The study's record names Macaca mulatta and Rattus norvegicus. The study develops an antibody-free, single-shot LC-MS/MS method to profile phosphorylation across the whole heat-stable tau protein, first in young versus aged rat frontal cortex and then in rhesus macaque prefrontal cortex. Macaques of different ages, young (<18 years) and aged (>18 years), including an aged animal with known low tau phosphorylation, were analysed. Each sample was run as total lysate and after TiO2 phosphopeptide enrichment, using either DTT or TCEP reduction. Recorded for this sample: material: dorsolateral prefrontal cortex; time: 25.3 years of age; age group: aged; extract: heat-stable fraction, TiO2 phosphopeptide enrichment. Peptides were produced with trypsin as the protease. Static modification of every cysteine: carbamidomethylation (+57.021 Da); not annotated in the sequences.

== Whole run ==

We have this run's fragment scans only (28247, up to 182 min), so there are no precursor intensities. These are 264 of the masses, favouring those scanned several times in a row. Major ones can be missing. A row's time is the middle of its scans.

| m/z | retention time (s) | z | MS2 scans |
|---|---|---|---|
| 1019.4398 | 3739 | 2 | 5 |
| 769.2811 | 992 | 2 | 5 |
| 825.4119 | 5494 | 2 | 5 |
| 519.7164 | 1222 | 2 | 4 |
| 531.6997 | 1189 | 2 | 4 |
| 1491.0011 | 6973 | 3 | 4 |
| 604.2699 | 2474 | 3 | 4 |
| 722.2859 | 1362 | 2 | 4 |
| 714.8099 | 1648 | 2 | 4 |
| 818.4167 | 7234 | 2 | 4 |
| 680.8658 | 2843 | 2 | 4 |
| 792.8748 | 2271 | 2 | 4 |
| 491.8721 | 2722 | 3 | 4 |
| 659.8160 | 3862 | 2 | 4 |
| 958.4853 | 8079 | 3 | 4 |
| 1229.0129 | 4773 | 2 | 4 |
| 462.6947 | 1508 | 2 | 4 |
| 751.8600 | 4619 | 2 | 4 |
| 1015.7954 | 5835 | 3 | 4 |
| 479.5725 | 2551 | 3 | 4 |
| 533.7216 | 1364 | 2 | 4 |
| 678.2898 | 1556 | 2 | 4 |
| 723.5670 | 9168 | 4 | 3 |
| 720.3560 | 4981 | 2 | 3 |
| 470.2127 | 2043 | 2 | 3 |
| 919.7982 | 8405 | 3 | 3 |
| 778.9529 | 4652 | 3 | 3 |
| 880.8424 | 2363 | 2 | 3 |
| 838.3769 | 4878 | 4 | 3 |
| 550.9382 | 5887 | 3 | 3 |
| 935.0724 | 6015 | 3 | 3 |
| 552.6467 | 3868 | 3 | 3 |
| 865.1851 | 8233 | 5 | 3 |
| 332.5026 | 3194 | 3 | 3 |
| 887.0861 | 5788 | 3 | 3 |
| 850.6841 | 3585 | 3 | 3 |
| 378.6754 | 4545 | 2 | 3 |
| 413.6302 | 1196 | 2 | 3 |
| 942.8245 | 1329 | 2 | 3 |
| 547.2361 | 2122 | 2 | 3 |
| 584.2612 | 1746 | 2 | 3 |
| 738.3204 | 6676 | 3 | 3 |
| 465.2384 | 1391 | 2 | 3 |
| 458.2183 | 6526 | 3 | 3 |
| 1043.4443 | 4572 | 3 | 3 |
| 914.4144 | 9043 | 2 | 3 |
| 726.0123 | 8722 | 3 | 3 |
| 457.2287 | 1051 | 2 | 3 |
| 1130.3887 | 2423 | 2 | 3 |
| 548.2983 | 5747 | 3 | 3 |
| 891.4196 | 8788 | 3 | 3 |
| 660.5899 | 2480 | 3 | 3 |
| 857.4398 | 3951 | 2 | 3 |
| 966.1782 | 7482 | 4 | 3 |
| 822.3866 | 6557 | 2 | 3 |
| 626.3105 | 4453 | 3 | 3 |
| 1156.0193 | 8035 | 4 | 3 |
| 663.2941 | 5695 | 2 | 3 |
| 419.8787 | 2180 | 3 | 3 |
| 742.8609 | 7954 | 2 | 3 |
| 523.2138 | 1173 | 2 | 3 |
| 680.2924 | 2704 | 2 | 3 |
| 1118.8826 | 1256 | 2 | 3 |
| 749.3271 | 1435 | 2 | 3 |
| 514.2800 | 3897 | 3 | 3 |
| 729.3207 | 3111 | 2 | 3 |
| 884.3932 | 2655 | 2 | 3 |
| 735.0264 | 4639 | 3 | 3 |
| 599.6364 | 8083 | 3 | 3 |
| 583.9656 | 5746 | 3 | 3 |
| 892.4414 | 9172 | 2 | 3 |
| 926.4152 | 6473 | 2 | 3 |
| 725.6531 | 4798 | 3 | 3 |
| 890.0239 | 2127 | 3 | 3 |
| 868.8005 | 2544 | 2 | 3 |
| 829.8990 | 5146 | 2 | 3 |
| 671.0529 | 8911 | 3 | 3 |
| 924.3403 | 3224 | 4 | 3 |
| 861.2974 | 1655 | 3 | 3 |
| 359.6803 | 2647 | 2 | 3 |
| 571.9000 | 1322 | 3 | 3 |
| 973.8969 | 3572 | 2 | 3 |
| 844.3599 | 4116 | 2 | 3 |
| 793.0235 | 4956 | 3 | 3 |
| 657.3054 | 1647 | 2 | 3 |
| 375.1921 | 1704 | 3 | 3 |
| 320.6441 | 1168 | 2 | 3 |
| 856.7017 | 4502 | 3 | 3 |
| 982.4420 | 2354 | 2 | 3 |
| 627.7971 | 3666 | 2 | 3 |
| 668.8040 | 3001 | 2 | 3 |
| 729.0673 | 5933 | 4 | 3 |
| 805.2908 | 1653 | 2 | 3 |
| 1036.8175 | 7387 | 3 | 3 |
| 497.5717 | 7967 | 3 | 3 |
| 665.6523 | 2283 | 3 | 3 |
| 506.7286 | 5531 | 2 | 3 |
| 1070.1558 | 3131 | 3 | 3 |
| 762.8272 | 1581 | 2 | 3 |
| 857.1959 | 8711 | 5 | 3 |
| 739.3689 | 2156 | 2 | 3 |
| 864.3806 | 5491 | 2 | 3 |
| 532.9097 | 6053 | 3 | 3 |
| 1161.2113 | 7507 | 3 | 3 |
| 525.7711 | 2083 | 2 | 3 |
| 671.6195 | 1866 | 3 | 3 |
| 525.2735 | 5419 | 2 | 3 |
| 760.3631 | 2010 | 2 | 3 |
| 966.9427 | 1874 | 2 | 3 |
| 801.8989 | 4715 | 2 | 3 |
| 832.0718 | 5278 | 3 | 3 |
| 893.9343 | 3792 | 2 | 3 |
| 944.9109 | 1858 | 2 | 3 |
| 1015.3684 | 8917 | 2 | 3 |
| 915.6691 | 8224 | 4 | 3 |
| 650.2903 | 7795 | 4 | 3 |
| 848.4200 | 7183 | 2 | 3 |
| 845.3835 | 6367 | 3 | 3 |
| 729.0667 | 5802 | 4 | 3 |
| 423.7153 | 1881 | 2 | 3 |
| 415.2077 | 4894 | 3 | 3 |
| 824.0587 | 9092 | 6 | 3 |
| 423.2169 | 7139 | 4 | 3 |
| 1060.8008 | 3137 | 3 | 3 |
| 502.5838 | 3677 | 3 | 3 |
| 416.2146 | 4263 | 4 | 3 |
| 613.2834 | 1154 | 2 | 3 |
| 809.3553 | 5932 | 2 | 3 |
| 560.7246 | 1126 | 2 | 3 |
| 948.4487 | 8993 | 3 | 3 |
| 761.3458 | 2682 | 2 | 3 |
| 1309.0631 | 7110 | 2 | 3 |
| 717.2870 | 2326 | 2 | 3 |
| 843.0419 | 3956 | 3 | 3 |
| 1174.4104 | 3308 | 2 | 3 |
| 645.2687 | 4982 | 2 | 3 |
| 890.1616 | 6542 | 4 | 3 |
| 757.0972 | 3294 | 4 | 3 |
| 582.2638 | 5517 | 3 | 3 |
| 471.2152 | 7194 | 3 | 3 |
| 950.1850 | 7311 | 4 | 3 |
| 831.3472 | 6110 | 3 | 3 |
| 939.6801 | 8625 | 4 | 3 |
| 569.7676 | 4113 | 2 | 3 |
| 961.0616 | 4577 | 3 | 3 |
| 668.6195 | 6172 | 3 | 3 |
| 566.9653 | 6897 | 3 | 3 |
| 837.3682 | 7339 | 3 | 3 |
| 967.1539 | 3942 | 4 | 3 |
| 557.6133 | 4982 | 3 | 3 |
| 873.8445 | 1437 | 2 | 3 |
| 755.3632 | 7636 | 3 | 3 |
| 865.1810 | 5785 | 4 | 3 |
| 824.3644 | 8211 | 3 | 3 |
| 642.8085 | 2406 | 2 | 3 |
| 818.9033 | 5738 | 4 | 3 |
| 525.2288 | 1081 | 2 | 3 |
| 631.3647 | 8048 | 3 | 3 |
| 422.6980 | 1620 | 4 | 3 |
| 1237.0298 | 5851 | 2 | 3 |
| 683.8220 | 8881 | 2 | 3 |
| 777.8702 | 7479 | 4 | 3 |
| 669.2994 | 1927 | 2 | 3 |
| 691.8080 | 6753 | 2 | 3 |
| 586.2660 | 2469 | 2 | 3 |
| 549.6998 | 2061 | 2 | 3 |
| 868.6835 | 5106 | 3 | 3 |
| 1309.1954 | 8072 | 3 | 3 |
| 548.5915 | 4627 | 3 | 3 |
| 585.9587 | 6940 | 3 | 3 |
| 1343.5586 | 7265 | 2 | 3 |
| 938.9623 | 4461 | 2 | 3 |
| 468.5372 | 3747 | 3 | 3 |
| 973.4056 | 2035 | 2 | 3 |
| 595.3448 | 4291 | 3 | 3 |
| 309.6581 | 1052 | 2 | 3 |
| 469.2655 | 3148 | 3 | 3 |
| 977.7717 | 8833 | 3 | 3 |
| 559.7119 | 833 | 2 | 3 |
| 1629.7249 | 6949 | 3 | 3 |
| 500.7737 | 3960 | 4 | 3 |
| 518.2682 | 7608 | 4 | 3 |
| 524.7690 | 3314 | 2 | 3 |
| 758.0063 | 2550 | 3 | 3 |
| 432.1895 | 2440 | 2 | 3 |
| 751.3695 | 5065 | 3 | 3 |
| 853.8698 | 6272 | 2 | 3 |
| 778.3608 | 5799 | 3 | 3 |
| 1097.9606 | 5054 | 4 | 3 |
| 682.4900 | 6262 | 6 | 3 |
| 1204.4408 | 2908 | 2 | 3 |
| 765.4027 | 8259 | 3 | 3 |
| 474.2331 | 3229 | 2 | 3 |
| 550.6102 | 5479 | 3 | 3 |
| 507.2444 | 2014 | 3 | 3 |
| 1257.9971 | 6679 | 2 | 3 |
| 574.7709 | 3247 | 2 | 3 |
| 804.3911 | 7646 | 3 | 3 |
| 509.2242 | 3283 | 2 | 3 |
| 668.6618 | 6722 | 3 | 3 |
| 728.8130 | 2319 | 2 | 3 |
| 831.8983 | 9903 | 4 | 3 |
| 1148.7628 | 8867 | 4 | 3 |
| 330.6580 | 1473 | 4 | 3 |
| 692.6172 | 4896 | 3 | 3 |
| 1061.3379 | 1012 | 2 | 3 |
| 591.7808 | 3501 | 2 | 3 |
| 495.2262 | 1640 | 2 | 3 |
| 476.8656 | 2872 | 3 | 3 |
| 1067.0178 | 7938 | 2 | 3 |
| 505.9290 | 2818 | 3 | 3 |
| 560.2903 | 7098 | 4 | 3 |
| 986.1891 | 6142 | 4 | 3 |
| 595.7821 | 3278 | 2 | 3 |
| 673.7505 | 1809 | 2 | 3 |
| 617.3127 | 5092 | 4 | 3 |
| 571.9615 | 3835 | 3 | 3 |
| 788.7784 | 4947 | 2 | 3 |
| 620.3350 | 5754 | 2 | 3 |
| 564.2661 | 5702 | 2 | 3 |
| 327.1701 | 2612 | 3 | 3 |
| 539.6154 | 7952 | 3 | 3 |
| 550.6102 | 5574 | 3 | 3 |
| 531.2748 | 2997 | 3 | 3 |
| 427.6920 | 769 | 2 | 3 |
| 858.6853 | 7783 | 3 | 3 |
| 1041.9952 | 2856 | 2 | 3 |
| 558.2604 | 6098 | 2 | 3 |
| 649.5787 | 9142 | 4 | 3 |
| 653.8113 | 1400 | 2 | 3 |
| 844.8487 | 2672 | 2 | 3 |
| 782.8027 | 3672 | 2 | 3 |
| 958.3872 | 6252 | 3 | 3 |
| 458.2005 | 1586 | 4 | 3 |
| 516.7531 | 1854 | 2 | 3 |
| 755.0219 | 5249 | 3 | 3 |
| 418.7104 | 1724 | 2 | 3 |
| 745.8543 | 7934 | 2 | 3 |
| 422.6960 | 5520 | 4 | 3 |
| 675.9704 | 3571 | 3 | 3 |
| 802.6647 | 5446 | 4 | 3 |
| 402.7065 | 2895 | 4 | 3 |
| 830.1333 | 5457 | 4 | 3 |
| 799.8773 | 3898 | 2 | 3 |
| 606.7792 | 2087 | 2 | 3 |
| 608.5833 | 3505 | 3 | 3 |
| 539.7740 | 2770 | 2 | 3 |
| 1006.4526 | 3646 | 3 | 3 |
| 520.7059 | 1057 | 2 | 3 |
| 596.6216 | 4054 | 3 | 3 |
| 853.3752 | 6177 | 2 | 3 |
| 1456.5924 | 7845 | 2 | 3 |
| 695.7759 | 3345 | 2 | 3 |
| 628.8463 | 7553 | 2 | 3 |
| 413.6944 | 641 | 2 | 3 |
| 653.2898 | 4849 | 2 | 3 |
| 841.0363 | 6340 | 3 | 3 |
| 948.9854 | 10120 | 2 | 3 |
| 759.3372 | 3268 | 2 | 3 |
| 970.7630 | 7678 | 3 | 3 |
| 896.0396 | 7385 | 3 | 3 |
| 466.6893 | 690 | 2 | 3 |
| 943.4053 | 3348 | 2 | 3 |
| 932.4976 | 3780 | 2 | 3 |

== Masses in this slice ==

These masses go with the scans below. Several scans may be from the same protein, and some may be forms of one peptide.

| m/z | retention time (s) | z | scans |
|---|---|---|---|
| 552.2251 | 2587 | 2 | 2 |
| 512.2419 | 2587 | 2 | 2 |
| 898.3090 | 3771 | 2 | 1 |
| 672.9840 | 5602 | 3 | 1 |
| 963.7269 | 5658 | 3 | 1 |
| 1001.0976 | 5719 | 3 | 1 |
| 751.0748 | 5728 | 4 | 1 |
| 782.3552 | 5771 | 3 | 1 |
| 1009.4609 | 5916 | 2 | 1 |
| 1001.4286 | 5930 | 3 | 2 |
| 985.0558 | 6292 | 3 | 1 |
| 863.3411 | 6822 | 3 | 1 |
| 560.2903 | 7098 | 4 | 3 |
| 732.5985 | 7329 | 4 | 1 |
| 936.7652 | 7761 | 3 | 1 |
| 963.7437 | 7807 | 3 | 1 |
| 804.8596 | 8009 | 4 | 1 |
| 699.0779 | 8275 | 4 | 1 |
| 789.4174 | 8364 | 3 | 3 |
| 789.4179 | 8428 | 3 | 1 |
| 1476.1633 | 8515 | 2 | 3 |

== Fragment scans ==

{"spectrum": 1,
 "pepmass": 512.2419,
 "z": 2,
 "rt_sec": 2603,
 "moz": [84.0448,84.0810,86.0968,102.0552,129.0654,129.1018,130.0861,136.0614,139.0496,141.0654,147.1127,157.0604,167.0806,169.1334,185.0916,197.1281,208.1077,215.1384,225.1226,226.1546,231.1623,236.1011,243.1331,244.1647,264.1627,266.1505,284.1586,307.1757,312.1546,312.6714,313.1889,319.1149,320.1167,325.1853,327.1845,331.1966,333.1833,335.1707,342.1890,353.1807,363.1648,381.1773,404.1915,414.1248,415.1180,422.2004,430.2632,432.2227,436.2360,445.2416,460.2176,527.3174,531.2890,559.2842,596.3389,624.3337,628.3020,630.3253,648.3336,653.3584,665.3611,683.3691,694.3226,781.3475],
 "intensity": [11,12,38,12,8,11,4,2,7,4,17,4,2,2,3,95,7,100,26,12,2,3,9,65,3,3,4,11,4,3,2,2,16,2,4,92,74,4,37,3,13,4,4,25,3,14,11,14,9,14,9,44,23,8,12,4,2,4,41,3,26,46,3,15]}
Likeliest peptide: ELSS(ph)PVSPK, 95%
Protein: Microtubule associated protein 1A (EGK_17426, G7MX09)
Marked peaks:
215.14	a2
197.13	internal PV
331.20	y3
244.16	y2
683.37	y7-H3PO4
527.32	y5
86.10	imm. L/I
342.19	y7-H3PO4 2+
225.12	b2-H2O
147.11	y1
781.35	y7
226.15	y2-H2O
84.08	imm. K-NH3
102.06	a1
596.34	y6-H3PO4
430.26	y4
84.04	imm. E-H2O
129.10	y1-H2O
243.13	b2
284.16	internal PVS
130.09	y1-NH3
312.15	b3-H2O
266.15	internal PVS-H2O
264.16	y5 2+
185.09	internal SP
169.13	internal PV-CO
313.19	y3-H2O
167.08	internal SP-H2O

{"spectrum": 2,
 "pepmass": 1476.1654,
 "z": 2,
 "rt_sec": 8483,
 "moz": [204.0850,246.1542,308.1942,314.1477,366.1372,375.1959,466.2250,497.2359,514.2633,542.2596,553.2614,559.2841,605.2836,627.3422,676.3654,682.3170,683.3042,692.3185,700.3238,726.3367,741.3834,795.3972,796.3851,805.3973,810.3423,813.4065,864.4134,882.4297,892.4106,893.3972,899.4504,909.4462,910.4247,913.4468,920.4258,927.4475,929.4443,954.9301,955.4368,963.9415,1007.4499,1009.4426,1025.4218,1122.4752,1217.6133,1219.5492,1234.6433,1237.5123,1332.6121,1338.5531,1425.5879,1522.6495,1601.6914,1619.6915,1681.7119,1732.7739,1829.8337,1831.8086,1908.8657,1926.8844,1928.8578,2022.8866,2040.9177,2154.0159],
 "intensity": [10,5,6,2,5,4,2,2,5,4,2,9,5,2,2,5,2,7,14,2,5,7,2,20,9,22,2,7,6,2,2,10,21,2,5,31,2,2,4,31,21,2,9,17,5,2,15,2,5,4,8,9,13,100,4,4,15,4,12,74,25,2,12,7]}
Likeliest peptide: GELS(ph)PSFLNPPLPPSTDDSDLSTEEAR, 85% / GELSPS(ph)FLNPPLPPSTDDSDLSTEEAR, 10%
The site of the modification is ambiguous.
Protein: Microtubule associated protein 1A (EGK_17426, G7MX09)
Marked peaks (top candidate):
1619.69	y15
1926.88	y18
927.45	b9-H3PO4
963.94	y18 2+
813.41	b8-H3PO4
1007.45	y9
805.40	y7
1122.48	b10
1829.83	b17
1234.64	b12-H3PO4
700.32	b7-H3PO4
1601.69	y15-H2O
1908.87	y18-H2O
2040.92	y19
1025.42	b9
559.28	internal PSFLN
810.34	y15 2+
1522.65	y14
1425.59	y13
692.32	y6
2154.02	y20
308.19	internal PPL
605.28	y5
1332.61	b12
246.15	y2
920.43	y8
1732.77	y16
955.44	y18-NH3 2+
375.20	y3
1338.55	y12
553.26	b6-H3PO4
1237.51	y11
2022.89	y19-H2O
954.93	y18-H2O 2+
466.23	b5-H3PO4

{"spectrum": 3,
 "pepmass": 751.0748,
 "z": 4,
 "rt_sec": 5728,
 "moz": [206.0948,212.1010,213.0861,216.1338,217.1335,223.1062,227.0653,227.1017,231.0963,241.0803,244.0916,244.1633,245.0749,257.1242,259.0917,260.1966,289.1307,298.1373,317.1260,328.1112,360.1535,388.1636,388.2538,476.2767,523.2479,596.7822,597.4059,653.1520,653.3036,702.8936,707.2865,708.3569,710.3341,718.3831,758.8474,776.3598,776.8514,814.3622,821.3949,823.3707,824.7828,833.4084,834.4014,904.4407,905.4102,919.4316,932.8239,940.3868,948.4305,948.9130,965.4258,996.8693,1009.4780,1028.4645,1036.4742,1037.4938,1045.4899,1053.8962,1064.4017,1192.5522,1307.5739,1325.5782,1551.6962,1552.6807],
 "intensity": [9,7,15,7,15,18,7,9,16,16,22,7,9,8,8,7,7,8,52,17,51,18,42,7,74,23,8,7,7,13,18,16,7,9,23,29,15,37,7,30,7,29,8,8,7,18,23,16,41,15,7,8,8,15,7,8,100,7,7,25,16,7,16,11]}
Likeliest peptide: MGQAGS(ph)TISNSHAQPFDFPDDNQNSKK, 30% / MGQAGSTIS(ph)NSHAQPFDFPDDNQNSKK, 25% / MGQAGST(ph)ISNSHAQPFDFPDDNQNSKK, 20% / MGQAGSTISNS(ph)HAQPFDFPDDNQNSKK, 15%
The site of the modification is ambiguous.
Protein: Gap junction protein (GJA1, F7C314)
Marked peaks (top candidate):
1045.49	y9
523.25	y9 2+
317.13	b3
360.15	internal PFD
948.43	y8
776.36	y13 2+
833.41	y7
1192.55	y10
596.78	y10 2+
388.16	b4
328.11	internal PDD
1307.57	y11
1551.70	y13
213.09	internal PD
1028.46	y9-NH3
718.38	y6
257.12	internal GQA
289.13	a3
216.13	internal SK
476.28	y4

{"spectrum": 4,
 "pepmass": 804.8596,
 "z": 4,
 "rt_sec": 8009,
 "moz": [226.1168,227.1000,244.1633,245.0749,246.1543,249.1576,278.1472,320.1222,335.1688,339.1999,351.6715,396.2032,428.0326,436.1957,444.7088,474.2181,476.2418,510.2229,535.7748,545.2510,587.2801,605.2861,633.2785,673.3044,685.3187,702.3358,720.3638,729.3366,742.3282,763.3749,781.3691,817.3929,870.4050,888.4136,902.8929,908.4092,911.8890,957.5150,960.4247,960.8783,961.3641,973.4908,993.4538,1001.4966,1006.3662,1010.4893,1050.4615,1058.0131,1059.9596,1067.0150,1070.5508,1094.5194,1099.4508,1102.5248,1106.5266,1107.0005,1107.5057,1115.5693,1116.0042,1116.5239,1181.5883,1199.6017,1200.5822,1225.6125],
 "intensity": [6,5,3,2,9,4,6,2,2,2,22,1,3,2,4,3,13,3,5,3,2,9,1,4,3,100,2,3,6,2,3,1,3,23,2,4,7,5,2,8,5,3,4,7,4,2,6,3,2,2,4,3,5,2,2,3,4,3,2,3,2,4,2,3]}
Likeliest peptide: SEKEAQS(ph)PS(ph)PPHPISMGPPTLWPETEAR, 55% / SEKEAQS(ph)PSPPHPIS(ph)MGPPTLWPETEAR, 25% / SEKEAQSPS(ph)PPHPIS(ph)MGPPTLWPETEAR, 5%
The site of the modification is ambiguous.
Protein: Microtubule associated protein 1A (EGK_17426, G7MX09)
Marked peaks (top candidate):
702.34	y6
888.41	y7
351.67	y6 2+
476.24	y4
246.15	y2
605.29	y5
960.88	b17 2+
911.89	b17-H3PO4 2+
1001.50	y8
742.33	b7-H3PO4
1099.45	b20-H2O 2+
227.10	internal PE
673.30	b6
1199.60	y10
444.71	y7 2+
545.25	b5
474.22	b4
870.41	y7-H2O
1116.00	b21-H3PO4 2+
960.42	b18-H3PO4 2+
587.28	y5-H2O
436.20	y7-NH3 2+
1181.59	y10-H2O

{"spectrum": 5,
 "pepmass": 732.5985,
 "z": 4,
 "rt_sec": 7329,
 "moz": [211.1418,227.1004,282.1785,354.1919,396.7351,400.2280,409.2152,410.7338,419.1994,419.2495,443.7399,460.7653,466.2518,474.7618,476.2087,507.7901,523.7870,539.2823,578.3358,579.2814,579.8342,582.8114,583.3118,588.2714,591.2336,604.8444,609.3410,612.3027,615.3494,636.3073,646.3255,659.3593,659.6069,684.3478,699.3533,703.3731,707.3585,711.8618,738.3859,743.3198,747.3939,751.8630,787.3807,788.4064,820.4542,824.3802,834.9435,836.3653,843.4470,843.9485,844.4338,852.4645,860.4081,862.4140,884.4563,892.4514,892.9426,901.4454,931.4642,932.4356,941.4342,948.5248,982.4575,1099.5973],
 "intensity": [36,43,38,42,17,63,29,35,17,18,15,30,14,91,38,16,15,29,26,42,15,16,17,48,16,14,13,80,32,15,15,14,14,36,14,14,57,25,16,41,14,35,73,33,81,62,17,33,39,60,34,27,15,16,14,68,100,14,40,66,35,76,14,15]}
Likeliest peptide: none found

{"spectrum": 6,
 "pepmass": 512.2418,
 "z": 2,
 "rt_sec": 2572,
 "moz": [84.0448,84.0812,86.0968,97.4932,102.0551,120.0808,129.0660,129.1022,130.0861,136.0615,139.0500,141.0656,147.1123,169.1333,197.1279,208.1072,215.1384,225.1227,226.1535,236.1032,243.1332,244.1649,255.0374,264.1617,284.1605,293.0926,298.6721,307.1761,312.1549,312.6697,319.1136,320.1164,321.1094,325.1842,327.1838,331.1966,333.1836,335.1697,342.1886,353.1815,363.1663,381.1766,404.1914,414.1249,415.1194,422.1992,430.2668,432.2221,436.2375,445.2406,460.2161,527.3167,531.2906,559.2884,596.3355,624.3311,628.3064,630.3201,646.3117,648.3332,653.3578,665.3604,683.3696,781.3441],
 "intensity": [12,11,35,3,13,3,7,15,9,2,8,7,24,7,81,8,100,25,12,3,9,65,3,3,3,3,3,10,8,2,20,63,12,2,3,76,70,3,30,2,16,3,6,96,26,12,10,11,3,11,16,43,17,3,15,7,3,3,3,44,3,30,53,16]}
The same precursor as scan 1. Shared peaks include scan 1's b2, y1, y2, y3, y4, y5, y5 2+ and y7.
Likeliest peptide: ELSS(ph)PVSPK, 98%
Protein: Microtubule associated protein 1A (EGK_17426, G7MX09)
Marked peaks:
215.14	a2
197.13	internal PV
331.20	y3
244.16	y2
683.37	y7-H3PO4
527.32	y5
86.10	imm. L/I
342.19	y7-H3PO4 2+
225.12	b2-H2O
147.11	y1
781.34	y7
129.10	y1-H2O
596.34	y6-H3PO4
102.06	a1
226.15	y2-H2O
84.04	imm. E-H2O
84.08	imm. K-NH3
430.27	y4
130.09	y1-NH3
243.13	b2
312.15	b3-H2O
169.13	internal PV-CO
298.67	y6-H3PO4 2+
284.16	internal PVS
264.16	y5 2+
255.04	internal SS(ph)

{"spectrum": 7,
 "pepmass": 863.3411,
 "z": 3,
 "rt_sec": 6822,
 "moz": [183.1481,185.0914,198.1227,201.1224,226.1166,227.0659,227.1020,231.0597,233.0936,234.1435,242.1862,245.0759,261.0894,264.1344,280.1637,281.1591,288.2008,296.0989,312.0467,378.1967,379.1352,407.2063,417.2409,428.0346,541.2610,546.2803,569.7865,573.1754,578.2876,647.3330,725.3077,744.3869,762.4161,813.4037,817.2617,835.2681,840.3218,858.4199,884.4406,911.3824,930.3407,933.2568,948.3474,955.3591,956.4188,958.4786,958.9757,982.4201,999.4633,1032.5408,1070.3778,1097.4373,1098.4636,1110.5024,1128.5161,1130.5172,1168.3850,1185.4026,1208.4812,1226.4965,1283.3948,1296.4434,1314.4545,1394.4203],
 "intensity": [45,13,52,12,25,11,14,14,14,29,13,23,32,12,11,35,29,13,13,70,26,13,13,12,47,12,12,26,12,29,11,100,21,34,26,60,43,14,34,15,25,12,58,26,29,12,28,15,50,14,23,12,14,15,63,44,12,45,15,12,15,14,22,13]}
Likeliest peptide: none found

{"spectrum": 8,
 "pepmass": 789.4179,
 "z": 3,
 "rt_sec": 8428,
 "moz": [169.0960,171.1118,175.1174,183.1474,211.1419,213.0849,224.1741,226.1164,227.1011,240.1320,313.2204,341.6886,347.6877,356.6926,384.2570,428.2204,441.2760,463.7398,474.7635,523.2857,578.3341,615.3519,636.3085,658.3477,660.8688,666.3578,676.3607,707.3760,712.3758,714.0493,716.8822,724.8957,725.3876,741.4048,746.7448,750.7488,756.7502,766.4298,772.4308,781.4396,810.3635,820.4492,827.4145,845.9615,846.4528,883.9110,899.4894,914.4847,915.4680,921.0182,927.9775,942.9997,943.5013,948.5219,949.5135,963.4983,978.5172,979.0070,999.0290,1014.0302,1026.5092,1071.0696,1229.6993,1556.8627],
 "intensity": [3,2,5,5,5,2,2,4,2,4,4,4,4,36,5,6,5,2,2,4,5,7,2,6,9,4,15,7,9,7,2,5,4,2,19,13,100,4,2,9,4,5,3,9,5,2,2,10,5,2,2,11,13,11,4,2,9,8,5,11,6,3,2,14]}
Likeliest peptide: KLAAGHELQPLAIVDQRPSS(ph)R, 60% / KLAAGHELQPLAIVDQRPS(ph)SR, 40%
The site of the modification is ambiguous.
Protein: Gap junction protein (GJA1, F7C314)
Marked peaks (top candidate):
756.75	parent-H3PO4 3+
356.69	y6-H3PO4 2+
1556.86	b15
943.50	y17-H3PO4 2+ M+1
1014.03	y19-H3PO4 2+
948.52	b9
943.00	y17-H3PO4 2+
914.48	y16-H3PO4 2+
712.38	y6-H3PO4
781.44	y14-H3PO4 2+
845.96	y15-H3PO4 2+
660.87	y12-H3PO4 2+
978.52	y18-H3PO4 2+
615.35	b12 2+
707.38	b7
428.22	y4-H3PO4
175.12	y1
211.14	internal PL
820.45	b8
183.15	internal PL-CO
724.90	y13-H3PO4 2+
578.33	b6
384.26	b4
441.28	b5
523.29	b10 2+
226.12	internal QP
313.22	b3
810.36	y6
827.41	y7-H3PO4
474.76	b9 2+
463.74	y8-H3PO4 2+
921.02	b17 2+
224.17	b2-H2O
1229.70	b12

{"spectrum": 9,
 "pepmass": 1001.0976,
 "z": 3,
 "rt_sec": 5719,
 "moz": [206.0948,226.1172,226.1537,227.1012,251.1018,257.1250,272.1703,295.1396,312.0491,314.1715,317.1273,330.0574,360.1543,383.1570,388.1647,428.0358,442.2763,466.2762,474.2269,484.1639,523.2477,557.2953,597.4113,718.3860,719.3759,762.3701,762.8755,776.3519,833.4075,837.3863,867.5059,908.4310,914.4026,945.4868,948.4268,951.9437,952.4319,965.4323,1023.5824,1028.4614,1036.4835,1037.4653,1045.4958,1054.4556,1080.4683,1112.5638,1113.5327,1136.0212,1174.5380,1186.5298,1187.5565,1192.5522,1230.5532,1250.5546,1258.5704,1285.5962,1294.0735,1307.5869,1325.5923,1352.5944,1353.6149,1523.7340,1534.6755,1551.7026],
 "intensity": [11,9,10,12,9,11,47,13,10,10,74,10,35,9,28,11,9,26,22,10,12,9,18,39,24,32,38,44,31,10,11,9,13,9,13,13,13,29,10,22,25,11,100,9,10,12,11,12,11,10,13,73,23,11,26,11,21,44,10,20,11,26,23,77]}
Likeliest peptide: MGQAGSTIS(ph)NSHAQPFDFPDDNQNSKK, 40% / MGQAGSTISNS(ph)HAQPFDFPDDNQNSKK, 40% / MGQAGST(ph)ISNSHAQPFDFPDDNQNSKK, 5%
The site of the modification is ambiguous.
Protein: Gap junction protein (GJA1, F7C314)
Marked peaks (top candidate):
1045.50	y9
1551.70	y13
317.13	b3
1192.55	y10
776.35	y13 2+
1307.59	y11
718.39	y6
360.15	internal PFD
833.41	y7
388.16	b4
1258.57	y23-H3PO4 2+
1534.68	y13-NH3
1028.46	y9-NH3
1294.07	y24-H3PO4 2+
1352.59	b14-H3PO4
948.43	y8
523.25	y9 2+
1136.02	y20-H3PO4 2+
1174.54	y10-H2O
257.13	internal GQA
1186.53	y21-H3PO4 2+
226.12	internal QP

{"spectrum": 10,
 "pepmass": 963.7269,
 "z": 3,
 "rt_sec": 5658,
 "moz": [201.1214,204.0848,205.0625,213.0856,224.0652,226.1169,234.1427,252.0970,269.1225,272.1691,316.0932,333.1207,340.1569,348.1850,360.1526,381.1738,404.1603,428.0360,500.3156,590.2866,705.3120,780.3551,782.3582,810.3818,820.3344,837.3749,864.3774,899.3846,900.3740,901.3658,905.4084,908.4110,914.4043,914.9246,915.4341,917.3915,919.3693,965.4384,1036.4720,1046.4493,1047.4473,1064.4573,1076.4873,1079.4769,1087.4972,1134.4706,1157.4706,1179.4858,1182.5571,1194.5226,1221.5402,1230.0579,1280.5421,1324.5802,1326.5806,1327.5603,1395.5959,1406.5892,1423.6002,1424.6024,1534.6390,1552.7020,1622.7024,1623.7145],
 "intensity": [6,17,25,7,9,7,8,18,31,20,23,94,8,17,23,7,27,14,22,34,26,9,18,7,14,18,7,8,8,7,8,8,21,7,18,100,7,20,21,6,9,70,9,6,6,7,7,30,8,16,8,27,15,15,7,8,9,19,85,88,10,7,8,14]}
Likeliest peptide: M(ox)GQAGSTIS(ph)NSHAQPFDFPDDNQNSK, 30% / M(ox)GQAGSTISNS(ph)HAQPFDFPDDNQNSK, 25% / M(ox)GQAGS(ph)TISNSHAQPFDFPDDNQNSK, 25% / M(ox)GQAGST(ph)ISNSHAQPFDFPDDNQNSK, 20%
The site of the modification is ambiguous.
Protein: Gap junction protein (GJA1, F7C314)
Marked peaks (top candidate):
917.39	y8
333.12	b3
1424.60	y12 M+1
1423.60	y12
1064.46	y9
590.29	y5
269.12	b3-CH4SO
1179.49	y10
404.16	b4
705.31	y6
205.06	b2
316.09	b3-NH3
360.15	internal PFD
1406.59	y12-NH3
348.19	y3
1194.52	y22-H3PO4 2+
820.33	y7
1623.71	y14 M+1
1534.64	y13-NH3
900.37	y8-NH3
899.38	y8-H2O
234.14	y2
340.16	b4-CH4SO
1622.70	y14
213.09	internal PD
226.12	internal QP
864.38	b17-H3PO4 2+
1046.45	y9-H2O

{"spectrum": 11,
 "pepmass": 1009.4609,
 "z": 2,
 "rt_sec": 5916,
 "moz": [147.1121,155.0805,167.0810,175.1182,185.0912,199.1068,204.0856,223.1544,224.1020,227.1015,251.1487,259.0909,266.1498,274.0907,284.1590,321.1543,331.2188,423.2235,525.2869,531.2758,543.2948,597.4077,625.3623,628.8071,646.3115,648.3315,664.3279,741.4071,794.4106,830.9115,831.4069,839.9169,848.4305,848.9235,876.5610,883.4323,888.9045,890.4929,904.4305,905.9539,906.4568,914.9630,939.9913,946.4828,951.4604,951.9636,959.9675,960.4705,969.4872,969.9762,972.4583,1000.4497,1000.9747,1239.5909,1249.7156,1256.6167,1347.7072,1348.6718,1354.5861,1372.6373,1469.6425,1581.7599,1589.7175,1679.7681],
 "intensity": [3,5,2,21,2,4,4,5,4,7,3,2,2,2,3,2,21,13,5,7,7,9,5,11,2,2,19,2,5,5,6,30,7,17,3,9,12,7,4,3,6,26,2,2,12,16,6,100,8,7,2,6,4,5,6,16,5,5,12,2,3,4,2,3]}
Likeliest peptide: GPSPPLN(deam)GNILS(ph)CSPDRR, 90%
Protein: Microtubule associated protein 1A (EGK_17426, G7MX09)
Marked peaks:
960.47	parent-H3PO4 2+
839.92	y15-H3PO4 2+
175.12	y1
331.22	y2
664.33	b7
1256.62	y11-H3PO4
423.22	internal PPLN(deam)
888.90	y15 2+
1354.59	y11
628.81	y11-H3PO4 2+
883.43	y16-H3PO4 2+
543.29	y4
1000.45	parent-H2O 2+
525.29	y4-H2O
155.08	b2
224.10	b3-H2O
1581.76	y14-H3PO4
972.46	y8-H3PO4
167.08	internal PS-H2O
646.31	b7-H2O
321.15	b4-H2O
185.09	internal PS
1589.72	b16-H3PO4

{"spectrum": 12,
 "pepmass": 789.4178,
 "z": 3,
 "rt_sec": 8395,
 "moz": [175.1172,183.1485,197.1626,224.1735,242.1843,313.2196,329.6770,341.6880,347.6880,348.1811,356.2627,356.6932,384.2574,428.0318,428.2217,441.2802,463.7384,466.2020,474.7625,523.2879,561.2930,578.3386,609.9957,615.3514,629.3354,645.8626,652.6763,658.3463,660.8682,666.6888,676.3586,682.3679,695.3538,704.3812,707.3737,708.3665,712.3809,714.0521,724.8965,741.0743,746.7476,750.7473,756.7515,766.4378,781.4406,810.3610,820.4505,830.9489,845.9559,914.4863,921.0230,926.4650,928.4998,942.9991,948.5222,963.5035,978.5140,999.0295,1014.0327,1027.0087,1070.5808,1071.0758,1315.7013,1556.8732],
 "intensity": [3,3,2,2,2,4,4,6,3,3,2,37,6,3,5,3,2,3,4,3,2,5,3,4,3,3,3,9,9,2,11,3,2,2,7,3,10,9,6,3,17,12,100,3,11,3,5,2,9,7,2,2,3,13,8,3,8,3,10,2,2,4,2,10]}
Likeliest peptide: KLAAGHELQPLAIVDQRPSS(ph)R, 50% / KLAAGHELQPLAIVDQRPS(ph)SR, 45%
The site of the modification is ambiguous.
Protein: Gap junction protein (GJA1, F7C314)
Marked peaks (top candidate):
756.75	parent-H3PO4 3+
356.69	y6-H3PO4 2+
943.00	y17-H3PO4 2+
781.44	y14-H3PO4 2+
712.38	y6-H3PO4
1014.03	y19-H3PO4 2+
1556.87	b15
845.96	y15-H3PO4 2+
660.87	y12-H3PO4 2+
948.52	b9
978.51	y18-H3PO4 2+
914.49	y16-H3PO4 2+
707.37	b7
384.26	b4
724.90	y13-H3PO4 2+
428.22	y4-H3PO4
578.34	b6
820.45	b8
615.35	b12 2+
1071.08	y20-H3PO4 2+ M+1
313.22	b3
474.76	b9 2+
441.28	b5
175.12	y1
810.36	y6
523.29	b10 2+
463.74	y8-H3PO4 2+
1070.58	y20-H3PO4 2+
242.18	b2
921.02	b17 2+
224.17	b2-H2O
926.47	y8-H3PO4
356.26	a4

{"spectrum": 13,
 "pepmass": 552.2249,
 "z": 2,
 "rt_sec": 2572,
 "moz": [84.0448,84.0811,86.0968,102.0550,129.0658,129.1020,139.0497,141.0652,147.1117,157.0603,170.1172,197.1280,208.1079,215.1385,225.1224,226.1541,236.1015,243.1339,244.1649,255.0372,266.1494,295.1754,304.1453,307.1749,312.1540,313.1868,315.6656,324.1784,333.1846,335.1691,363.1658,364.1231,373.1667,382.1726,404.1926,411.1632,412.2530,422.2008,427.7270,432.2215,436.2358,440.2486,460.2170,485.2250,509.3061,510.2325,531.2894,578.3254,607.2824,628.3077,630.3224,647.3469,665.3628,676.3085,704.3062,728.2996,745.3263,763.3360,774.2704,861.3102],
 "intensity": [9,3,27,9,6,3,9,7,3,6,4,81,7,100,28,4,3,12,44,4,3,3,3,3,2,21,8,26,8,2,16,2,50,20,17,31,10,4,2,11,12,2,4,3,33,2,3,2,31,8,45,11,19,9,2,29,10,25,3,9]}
Against scan 1, the neutral mass is about 79.97 Da heavier. The peaks in common include scan 1's b2, y1 and y2. Shifted by that mass, divided by the ion's charge: scan 1's y3 to 411.16, y4 to 510.23, y5 to 607.28, y5 2+ to 304.15, y7 to 861.31.
Likeliest peptide: ELSS(ph)PVS(ph)PK, 95%
Protein: Microtubule associated protein 1A (EGK_17426, G7MX09)
Marked peaks:
215.14	a2
197.13	internal PV
244.16	y2
509.31	y5-H3PO4
411.16	y3
607.28	y5
225.12	b2-H2O
86.10	imm. L/I
763.34	y7-H3PO4
313.19	y3-H3PO4
382.17	y7-H3PO4 2+
243.13	b2
412.25	y4-H3PO4
84.04	imm. E-H2O
102.06	a1
676.31	y6-H3PO4
861.31	y7
255.04	internal SS(ph)
226.15	y2-H2O
129.10	y1-H2O
774.27	y6
147.11	y1
84.08	imm. K-NH3
304.15	y5 2+
312.15	b3-H2O
510.23	y4
364.12	internal S(ph)PV

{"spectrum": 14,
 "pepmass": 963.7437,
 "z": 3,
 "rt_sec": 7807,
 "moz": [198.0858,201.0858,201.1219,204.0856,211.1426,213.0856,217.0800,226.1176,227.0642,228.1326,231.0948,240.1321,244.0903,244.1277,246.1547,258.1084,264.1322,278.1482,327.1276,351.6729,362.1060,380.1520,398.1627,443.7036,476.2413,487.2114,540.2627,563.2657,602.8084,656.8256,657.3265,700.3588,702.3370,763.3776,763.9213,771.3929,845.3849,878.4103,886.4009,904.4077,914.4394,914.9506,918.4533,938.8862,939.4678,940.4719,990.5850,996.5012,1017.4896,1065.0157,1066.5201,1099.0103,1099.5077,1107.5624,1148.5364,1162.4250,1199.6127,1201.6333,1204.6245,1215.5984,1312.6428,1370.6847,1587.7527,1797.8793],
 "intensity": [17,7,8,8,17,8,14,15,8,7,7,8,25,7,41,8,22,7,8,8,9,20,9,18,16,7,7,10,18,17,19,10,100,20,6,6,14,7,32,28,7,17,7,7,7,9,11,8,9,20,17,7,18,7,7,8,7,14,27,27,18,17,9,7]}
Likeliest peptide: EAQS(ph)PS(ph)PPHPISMGPPTLW(ox)PETEAR via the M+1 peak, 95%
Protein: Microtubule associated protein 1A (EGK_17426, G7MX09)
Marked peaks:
702.34	y6
246.15	y2
886.40	y7-H2O
904.41	y7
1215.60	y10
1065.02	y19 2+
657.33	y11 2+ M+1
1312.64	y11
443.70	y7-H2O 2+
211.14	internal PI
656.83	y11 2+
476.24	y4
362.11	internal PS(ph)P
398.16	b4-H3PO4
1017.49	y8
1587.75	y14
213.09	internal ET-H2O
351.67	y6 2+
201.12	internal IS
231.09	internal ET
201.09	b2
1148.54	y20 2+
1797.88	y16

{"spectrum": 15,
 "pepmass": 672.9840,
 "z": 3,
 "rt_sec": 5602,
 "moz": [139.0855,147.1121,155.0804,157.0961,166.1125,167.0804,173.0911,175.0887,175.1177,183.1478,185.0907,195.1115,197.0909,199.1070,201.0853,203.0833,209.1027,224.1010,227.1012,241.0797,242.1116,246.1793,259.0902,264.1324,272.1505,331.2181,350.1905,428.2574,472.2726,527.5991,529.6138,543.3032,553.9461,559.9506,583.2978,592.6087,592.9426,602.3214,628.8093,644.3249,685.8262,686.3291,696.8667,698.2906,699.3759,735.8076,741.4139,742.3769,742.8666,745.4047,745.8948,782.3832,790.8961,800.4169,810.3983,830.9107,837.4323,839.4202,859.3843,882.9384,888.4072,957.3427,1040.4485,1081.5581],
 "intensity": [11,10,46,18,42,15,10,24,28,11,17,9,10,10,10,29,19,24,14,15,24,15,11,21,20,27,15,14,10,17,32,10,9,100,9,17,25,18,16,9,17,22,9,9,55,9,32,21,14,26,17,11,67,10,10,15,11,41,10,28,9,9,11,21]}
Against scan 11, this peptide measures about 0.98 Da lighter. The peaks in common include that scan's b2, y1 and y2. Shifted by that mass, divided by the ion's charge: scan 11's y15 2+ to 888.41.
Likeliest peptide: GPSPPLNGNILSCS(ph)PDRR, 85% / GPSPPLNGNILS(ph)CSPDRR, 15%
The site of the modification is ambiguous.
Protein: Microtubule associated protein 1A (EGK_17426, G7MX09)
Marked peaks (top candidate):
790.90	y14-H3PO4 2+
155.08	b2
166.11	y2 2+
839.42	y15-H3PO4 2+
175.12	y1
882.94	y16-H3PO4 2+
331.22	y2
592.94	y15 3+ M+1
224.10	b3-H2O
242.11	b3
686.33	y12-H3PO4 2+ M+1
742.38	y13-H3PO4 2+
272.15	y4 2+
685.83	y12-H3PO4 2+
592.61	y15 3+
628.81	y11-H3PO4 2+
859.38	y7-H3PO4
888.41	y15 2+

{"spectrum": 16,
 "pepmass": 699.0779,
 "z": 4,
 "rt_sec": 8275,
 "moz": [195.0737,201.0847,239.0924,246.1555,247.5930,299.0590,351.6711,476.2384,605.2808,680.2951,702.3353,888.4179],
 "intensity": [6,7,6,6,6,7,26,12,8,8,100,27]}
Likeliest peptide: EAQS(ph)PSPPHPISMGPPTLWPETEAR via the M+1 peak, 40% / EAQSPS(ph)PPHPISMGPPTLWPETEAR via the M+1 peak, 35% / EAQSPSPPHPIS(ph)MGPPTLWPETEAR via the M+1 peak, 5%
The site of the modification is ambiguous.
Protein: Microtubule associated protein 1A (EGK_17426, G7MX09)
Marked peaks (top candidate):
702.34	y6
888.42	y7
351.67	y6 2+
476.24	y4
605.28	y5
201.08	b2
246.16	y2

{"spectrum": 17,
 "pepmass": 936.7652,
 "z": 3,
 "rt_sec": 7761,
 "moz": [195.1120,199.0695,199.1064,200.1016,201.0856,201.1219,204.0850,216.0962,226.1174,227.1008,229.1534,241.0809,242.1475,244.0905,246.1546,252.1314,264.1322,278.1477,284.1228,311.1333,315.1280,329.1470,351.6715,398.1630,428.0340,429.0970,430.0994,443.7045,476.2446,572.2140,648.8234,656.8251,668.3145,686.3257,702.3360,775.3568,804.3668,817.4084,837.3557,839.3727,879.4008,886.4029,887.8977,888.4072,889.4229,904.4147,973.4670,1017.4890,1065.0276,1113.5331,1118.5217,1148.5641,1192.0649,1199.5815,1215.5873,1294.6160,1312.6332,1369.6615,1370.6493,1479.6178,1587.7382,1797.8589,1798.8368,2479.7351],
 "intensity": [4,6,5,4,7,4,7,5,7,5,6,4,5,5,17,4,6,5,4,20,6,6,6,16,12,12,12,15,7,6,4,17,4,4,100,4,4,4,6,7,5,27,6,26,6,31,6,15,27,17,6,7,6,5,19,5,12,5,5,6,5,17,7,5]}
Likeliest peptide: EAQSPS(ph)PPHPISMGPPTLW(ox)PETEAR, 99%
Protein: Microtubule associated protein 1A (EGK_17426, G7MX09)
Marked peaks:
702.34	y6
904.41	y7
1065.03	y19 2+
886.40	y7-H2O
311.13	b3-H2O
1215.59	y10
1797.86	y16
656.83	y11 2+
246.15	y2
398.16	b4-H2O
1017.49	y8
443.70	y7-H2O 2+
1312.63	y11
201.09	b2
476.24	y4
1118.52	y9
329.15	b3
837.36	b16-NH3 2+
351.67	y6 2+
1294.62	y11-H2O
199.11	internal PT
1369.66	y12
216.10	internal QS
1587.74	y14
227.10	internal PE
195.11	internal PP
252.13	internal GPP
201.12	internal IS
200.10	internal AQ

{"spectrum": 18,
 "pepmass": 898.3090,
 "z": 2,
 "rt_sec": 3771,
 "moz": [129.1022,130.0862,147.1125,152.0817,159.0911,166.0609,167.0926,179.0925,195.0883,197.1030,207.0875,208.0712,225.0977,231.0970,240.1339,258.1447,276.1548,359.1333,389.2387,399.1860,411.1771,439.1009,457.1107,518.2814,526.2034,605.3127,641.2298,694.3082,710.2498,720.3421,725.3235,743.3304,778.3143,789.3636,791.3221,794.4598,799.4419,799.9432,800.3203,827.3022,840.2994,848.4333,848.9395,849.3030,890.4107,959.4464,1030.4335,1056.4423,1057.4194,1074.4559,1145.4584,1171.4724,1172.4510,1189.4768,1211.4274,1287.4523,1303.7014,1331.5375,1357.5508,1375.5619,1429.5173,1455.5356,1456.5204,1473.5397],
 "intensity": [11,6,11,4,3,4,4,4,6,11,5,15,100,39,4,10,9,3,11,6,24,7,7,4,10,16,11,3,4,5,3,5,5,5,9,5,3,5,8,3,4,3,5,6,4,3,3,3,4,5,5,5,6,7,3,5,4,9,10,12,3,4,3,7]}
Likeliest peptide: SHWDDS(ph)TS(ph)DSELEK, 90% / SHWDDS(ph)T(ph)SDSELEK, 5%
The site of the modification is ambiguous.
Protein: Microtubule associated protein 1A (EGK_17426, G7MX09)
Marked peaks (top candidate):
225.10	b2
411.18	b3
605.31	y5
129.10	y1-H2O
197.10	a2
147.11	y1
389.24	y3
641.23	b5
258.14	y2-H2O
526.20	b4
276.15	y2
1473.54	y12-H3PO4
130.09	y1-NH3
207.09	b2-H2O
789.36	y7-H3PO4
720.34	y6
1287.45	y11-H3PO4
710.25	b6-H3PO4
890.41	y8-H3PO4
518.28	y4
159.09	imm. W

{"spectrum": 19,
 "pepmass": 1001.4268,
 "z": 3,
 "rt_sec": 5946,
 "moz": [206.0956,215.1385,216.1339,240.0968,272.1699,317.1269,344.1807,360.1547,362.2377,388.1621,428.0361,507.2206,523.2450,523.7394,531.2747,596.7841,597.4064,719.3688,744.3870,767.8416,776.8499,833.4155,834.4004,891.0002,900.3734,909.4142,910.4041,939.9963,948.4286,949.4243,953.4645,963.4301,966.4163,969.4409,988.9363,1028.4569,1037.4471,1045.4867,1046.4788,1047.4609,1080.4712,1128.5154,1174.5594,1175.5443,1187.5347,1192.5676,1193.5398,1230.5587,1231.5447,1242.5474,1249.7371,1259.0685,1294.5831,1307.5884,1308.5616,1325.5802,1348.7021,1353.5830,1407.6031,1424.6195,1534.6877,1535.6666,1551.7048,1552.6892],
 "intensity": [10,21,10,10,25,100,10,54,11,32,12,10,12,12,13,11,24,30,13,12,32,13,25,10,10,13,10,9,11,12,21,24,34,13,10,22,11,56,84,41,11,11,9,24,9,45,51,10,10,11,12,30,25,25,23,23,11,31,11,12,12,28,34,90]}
Likeliest peptide: MGQAGS(ph)TISNSHAQPFDFPDDNQN(deam)SKK, 45% / MGQAGS(ph)TISNSHAQPFDFPDDN(deam)QNSKK, 35% / MGQAGS(ph)TISNSHAQPFDFPDDNQ(deam)NSKK, 10%
Protein: Gap junction protein (GJA1, F7C314)
Marked peaks (top candidate):
317.13	b3
1552.69	y13
1046.48	y9
360.15	internal PFD
1193.54	y10
776.85	y13 2+
388.16	b4
719.37	y6
1259.07	y23-H3PO4 2+
1535.67	y13-NH3
834.40	y7
1294.58	y24-H3PO4 2+
1175.54	y10-H2O
1308.56	y11
1028.46	y9-H2O
215.14	internal TI
767.84	y13-H2O 2+
949.42	y8
523.74	y9 2+
1534.69	y13-H2O
1407.60	y25 2+
1080.47	y19-NH3 2+
362.24	y3
1230.56	y22-H3PO4 2+
216.13	internal SK
507.22	internal PFDF
1187.53	y21-NH3 2+

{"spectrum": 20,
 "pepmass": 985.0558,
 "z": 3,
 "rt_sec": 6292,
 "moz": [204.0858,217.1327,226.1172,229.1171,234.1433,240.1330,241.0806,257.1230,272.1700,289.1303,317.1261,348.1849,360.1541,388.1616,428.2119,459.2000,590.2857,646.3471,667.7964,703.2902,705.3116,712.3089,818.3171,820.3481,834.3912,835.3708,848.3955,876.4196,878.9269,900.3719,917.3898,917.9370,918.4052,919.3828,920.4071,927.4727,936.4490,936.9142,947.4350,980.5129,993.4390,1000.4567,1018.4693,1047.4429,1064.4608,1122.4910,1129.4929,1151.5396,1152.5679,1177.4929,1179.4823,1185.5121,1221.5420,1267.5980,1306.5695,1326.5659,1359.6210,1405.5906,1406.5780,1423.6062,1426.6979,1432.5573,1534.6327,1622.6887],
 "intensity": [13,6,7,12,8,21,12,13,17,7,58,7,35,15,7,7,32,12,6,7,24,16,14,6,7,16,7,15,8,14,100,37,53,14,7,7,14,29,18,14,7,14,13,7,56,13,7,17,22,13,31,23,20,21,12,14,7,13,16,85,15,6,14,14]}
Likeliest peptide: MGQAGS(ph)TIS(ph)NSHAQPFDFPDDNQNSK, 40% / MGQAGS(ph)T(ph)ISNSHAQPFDFPDDNQNSK, 25% / MGQAGS(ph)TISNS(ph)HAQPFDFPDDNQNSK, 15% / MGQAGST(ph)IS(ph)NSHAQPFDFPDDNQNSK, 5%
The site of the modification is ambiguous.
Protein: Gap junction protein (GJA1, F7C314)
Marked peaks (top candidate):
917.39	y8
1423.61	y12
317.13	b3
1064.46	y9
360.15	internal PFD
590.29	y5
1179.48	y10
705.31	y6
712.31	y12 2+
1406.58	y12-NH3
388.16	b4
1326.57	y11
1534.63	y13-NH3
900.37	y8-NH3
1622.69	y14
257.12	internal GQA
1405.59	y12-H2O
1122.49	y20-H3PO4 2+
234.14	y2
289.13	a3
1047.44	y9-NH3
348.18	y3
459.20	y8 2+
226.12	internal QP
703.29	y12-H2O 2+
1432.56	b14-H3PO4
820.35	y7

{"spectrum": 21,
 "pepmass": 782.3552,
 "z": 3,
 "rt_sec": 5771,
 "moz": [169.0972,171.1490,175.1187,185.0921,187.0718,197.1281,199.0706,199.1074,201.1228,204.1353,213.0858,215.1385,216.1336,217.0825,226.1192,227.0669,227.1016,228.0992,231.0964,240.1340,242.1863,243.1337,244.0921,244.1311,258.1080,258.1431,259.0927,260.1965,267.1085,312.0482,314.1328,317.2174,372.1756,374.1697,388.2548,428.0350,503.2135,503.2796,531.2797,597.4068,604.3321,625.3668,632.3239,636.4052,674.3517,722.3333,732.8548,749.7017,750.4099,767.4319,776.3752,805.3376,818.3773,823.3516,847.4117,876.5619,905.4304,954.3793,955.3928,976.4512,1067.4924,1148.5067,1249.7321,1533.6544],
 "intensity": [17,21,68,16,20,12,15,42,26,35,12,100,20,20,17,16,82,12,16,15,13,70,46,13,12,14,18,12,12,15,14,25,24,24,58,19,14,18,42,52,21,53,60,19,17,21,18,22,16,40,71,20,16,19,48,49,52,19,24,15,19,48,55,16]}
Likeliest peptide: IEEIKT(ph)PDSFEESQGEEIGK, 55% / IEEIKTPDS(ph)FEESQGEEIGK, 35%
The site of the modification is ambiguous.
Protein: Capping protein regulator and myosin 1 linker 1 (CARMIL1, A0A5F7ZH71)
Marked peaks (top candidate):
215.14	a2
243.13	b2
632.32	y6
847.41	y8
204.14	y2
317.22	y3
372.18	b3
1067.49	y19-H3PO4 2+
1533.65	y14-H2O
976.45	y9

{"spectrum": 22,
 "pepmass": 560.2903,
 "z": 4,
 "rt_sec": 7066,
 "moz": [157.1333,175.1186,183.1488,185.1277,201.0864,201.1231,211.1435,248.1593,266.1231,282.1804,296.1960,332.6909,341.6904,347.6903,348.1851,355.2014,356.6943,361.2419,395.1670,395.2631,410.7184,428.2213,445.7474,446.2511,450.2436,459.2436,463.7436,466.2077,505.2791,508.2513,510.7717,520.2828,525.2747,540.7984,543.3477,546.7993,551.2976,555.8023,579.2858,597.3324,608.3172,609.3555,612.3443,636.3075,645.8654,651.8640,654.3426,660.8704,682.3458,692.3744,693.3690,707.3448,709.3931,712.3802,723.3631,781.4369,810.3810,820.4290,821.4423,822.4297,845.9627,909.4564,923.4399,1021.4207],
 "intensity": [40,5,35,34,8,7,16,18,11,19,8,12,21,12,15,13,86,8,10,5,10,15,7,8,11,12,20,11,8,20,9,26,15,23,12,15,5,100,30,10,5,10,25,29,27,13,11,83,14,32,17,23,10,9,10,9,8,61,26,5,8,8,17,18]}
Likeliest peptide: LAAGHELQPLAIVDQRPSS(ph)R, 60% / LAAGHELQPLAIVDQRPS(ph)SR, 40%
The site of the modification is ambiguous.
Protein: Gap junction protein (GJA1, F7C314)
Marked peaks (top candidate):
555.80	y10-H3PO4 2+
356.69	y6-H3PO4 2+
660.87	y12-H3PO4 2+
820.43	b8
157.13	a2
183.15	internal PL-CO
185.13	b2
692.37	b7
579.29	b6
520.28	y9-H3PO4 2+
612.34	y11-H3PO4 2+
508.25	internal HELQ
463.74	y8-H3PO4 2+
282.18	internal PLA
211.14	internal PL
428.22	y4-H3PO4
459.24	b9 2+
450.24	b5
266.12	internal AGH
395.17	internal AGHE
609.36	internal PLAIVD
410.72	b8 2+
712.38	y6-H3PO4
781.44	y14-H3PO4 2+
845.96	y15-H3PO4 2+
175.12	y1
395.26	internal PLAI
551.30	b11 2+

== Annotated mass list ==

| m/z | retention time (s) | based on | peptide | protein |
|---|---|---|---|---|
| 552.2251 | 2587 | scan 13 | ELSS(ph)PVS(ph)PK | Microtubule associated protein 1A (G7MX09) |
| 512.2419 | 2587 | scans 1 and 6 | ELSS(ph)PVSPK | Microtubule associated protein 1A (G7MX09) |
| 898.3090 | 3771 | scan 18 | SHWDDS(ph)TS(ph)DSELEK (site uncertain) | Microtubule associated protein 1A (G7MX09) |
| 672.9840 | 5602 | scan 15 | GPSPPLNGNILSCS(ph)PDRR (site uncertain) | Microtubule associated protein 1A (G7MX09) |
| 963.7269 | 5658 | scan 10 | M(ox)GQAGSTIS(ph)NSHAQPFDFPDDNQNSK (site uncertain) | GJA1 |
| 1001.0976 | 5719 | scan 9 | MGQAGSTIS(ph)NSHAQPFDFPDDNQNSKK (site uncertain) | GJA1 |
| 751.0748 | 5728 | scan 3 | MGQAGS(ph)TISNSHAQPFDFPDDNQNSKK (site uncertain) | GJA1 |
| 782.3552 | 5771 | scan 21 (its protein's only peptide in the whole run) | IEEIKT(ph)PDSFEESQGEEIGK (site uncertain) | CARMIL1 (rests on one peptide) |
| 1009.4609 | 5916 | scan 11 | GPSPPLN(deam)GNILS(ph)CSPDRR | Microtubule associated protein 1A (G7MX09) |
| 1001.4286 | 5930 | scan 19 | MGQAGS(ph)TISNSHAQPFDFPDDNQN(deam)SKK (uncertain) | GJA1 |
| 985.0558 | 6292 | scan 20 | MGQAGS(ph)TIS(ph)NSHAQPFDFPDDNQNSK (site uncertain) | GJA1 |
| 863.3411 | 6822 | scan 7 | unknown | - |
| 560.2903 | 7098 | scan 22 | LAAGHELQPLAIVDQRPSS(ph)R (site uncertain) | GJA1 |
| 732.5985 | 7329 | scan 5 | unknown | - |
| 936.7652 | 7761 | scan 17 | EAQSPS(ph)PPHPISMGPPTLW(ox)PETEAR | Microtubule associated protein 1A (G7MX09) |
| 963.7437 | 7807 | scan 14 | EAQS(ph)PS(ph)PPHPISMGPPTLW(ox)PETEAR via the M+1 peak | Microtubule associated protein 1A (G7MX09) |
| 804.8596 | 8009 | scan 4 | SEKEAQS(ph)PS(ph)PPHPISMGPPTLWPETEAR (site uncertain) | Microtubule associated protein 1A (G7MX09) |
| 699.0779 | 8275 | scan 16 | EAQS(ph)PSPPHPISMGPPTLWPETEAR via the M+1 peak (site uncertain) | Microtubule associated protein 1A (G7MX09) |
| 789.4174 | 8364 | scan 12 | KLAAGHELQPLAIVDQRPSS(ph)R (site uncertain) | GJA1 |
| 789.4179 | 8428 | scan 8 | KLAAGHELQPLAIVDQRPSS(ph)R (site uncertain) | GJA1 |
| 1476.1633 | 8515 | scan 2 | GELS(ph)PSFLNPPLPPSTDDSDLSTEEAR (site uncertain) | Microtubule associated protein 1A (G7MX09) |

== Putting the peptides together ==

- Scans 1, 2, 4, 6, 11, 13, 14, 15, 16, 17 and 18: 6 peptides of Microtubule associated protein 1A (EGK_17426, G7MX09). These scans cover residues 2297-2305, 2353-2370, 2380-2393, 2399-2426 and 2727-2753 of its 2992 residues.
- Scans 3, 8, 9, 10, 12, 19, 20 and 22: 4 peptides of Gap junction protein (GJA1, F7C314). These scans cover residues 320-366 of its 382 residues.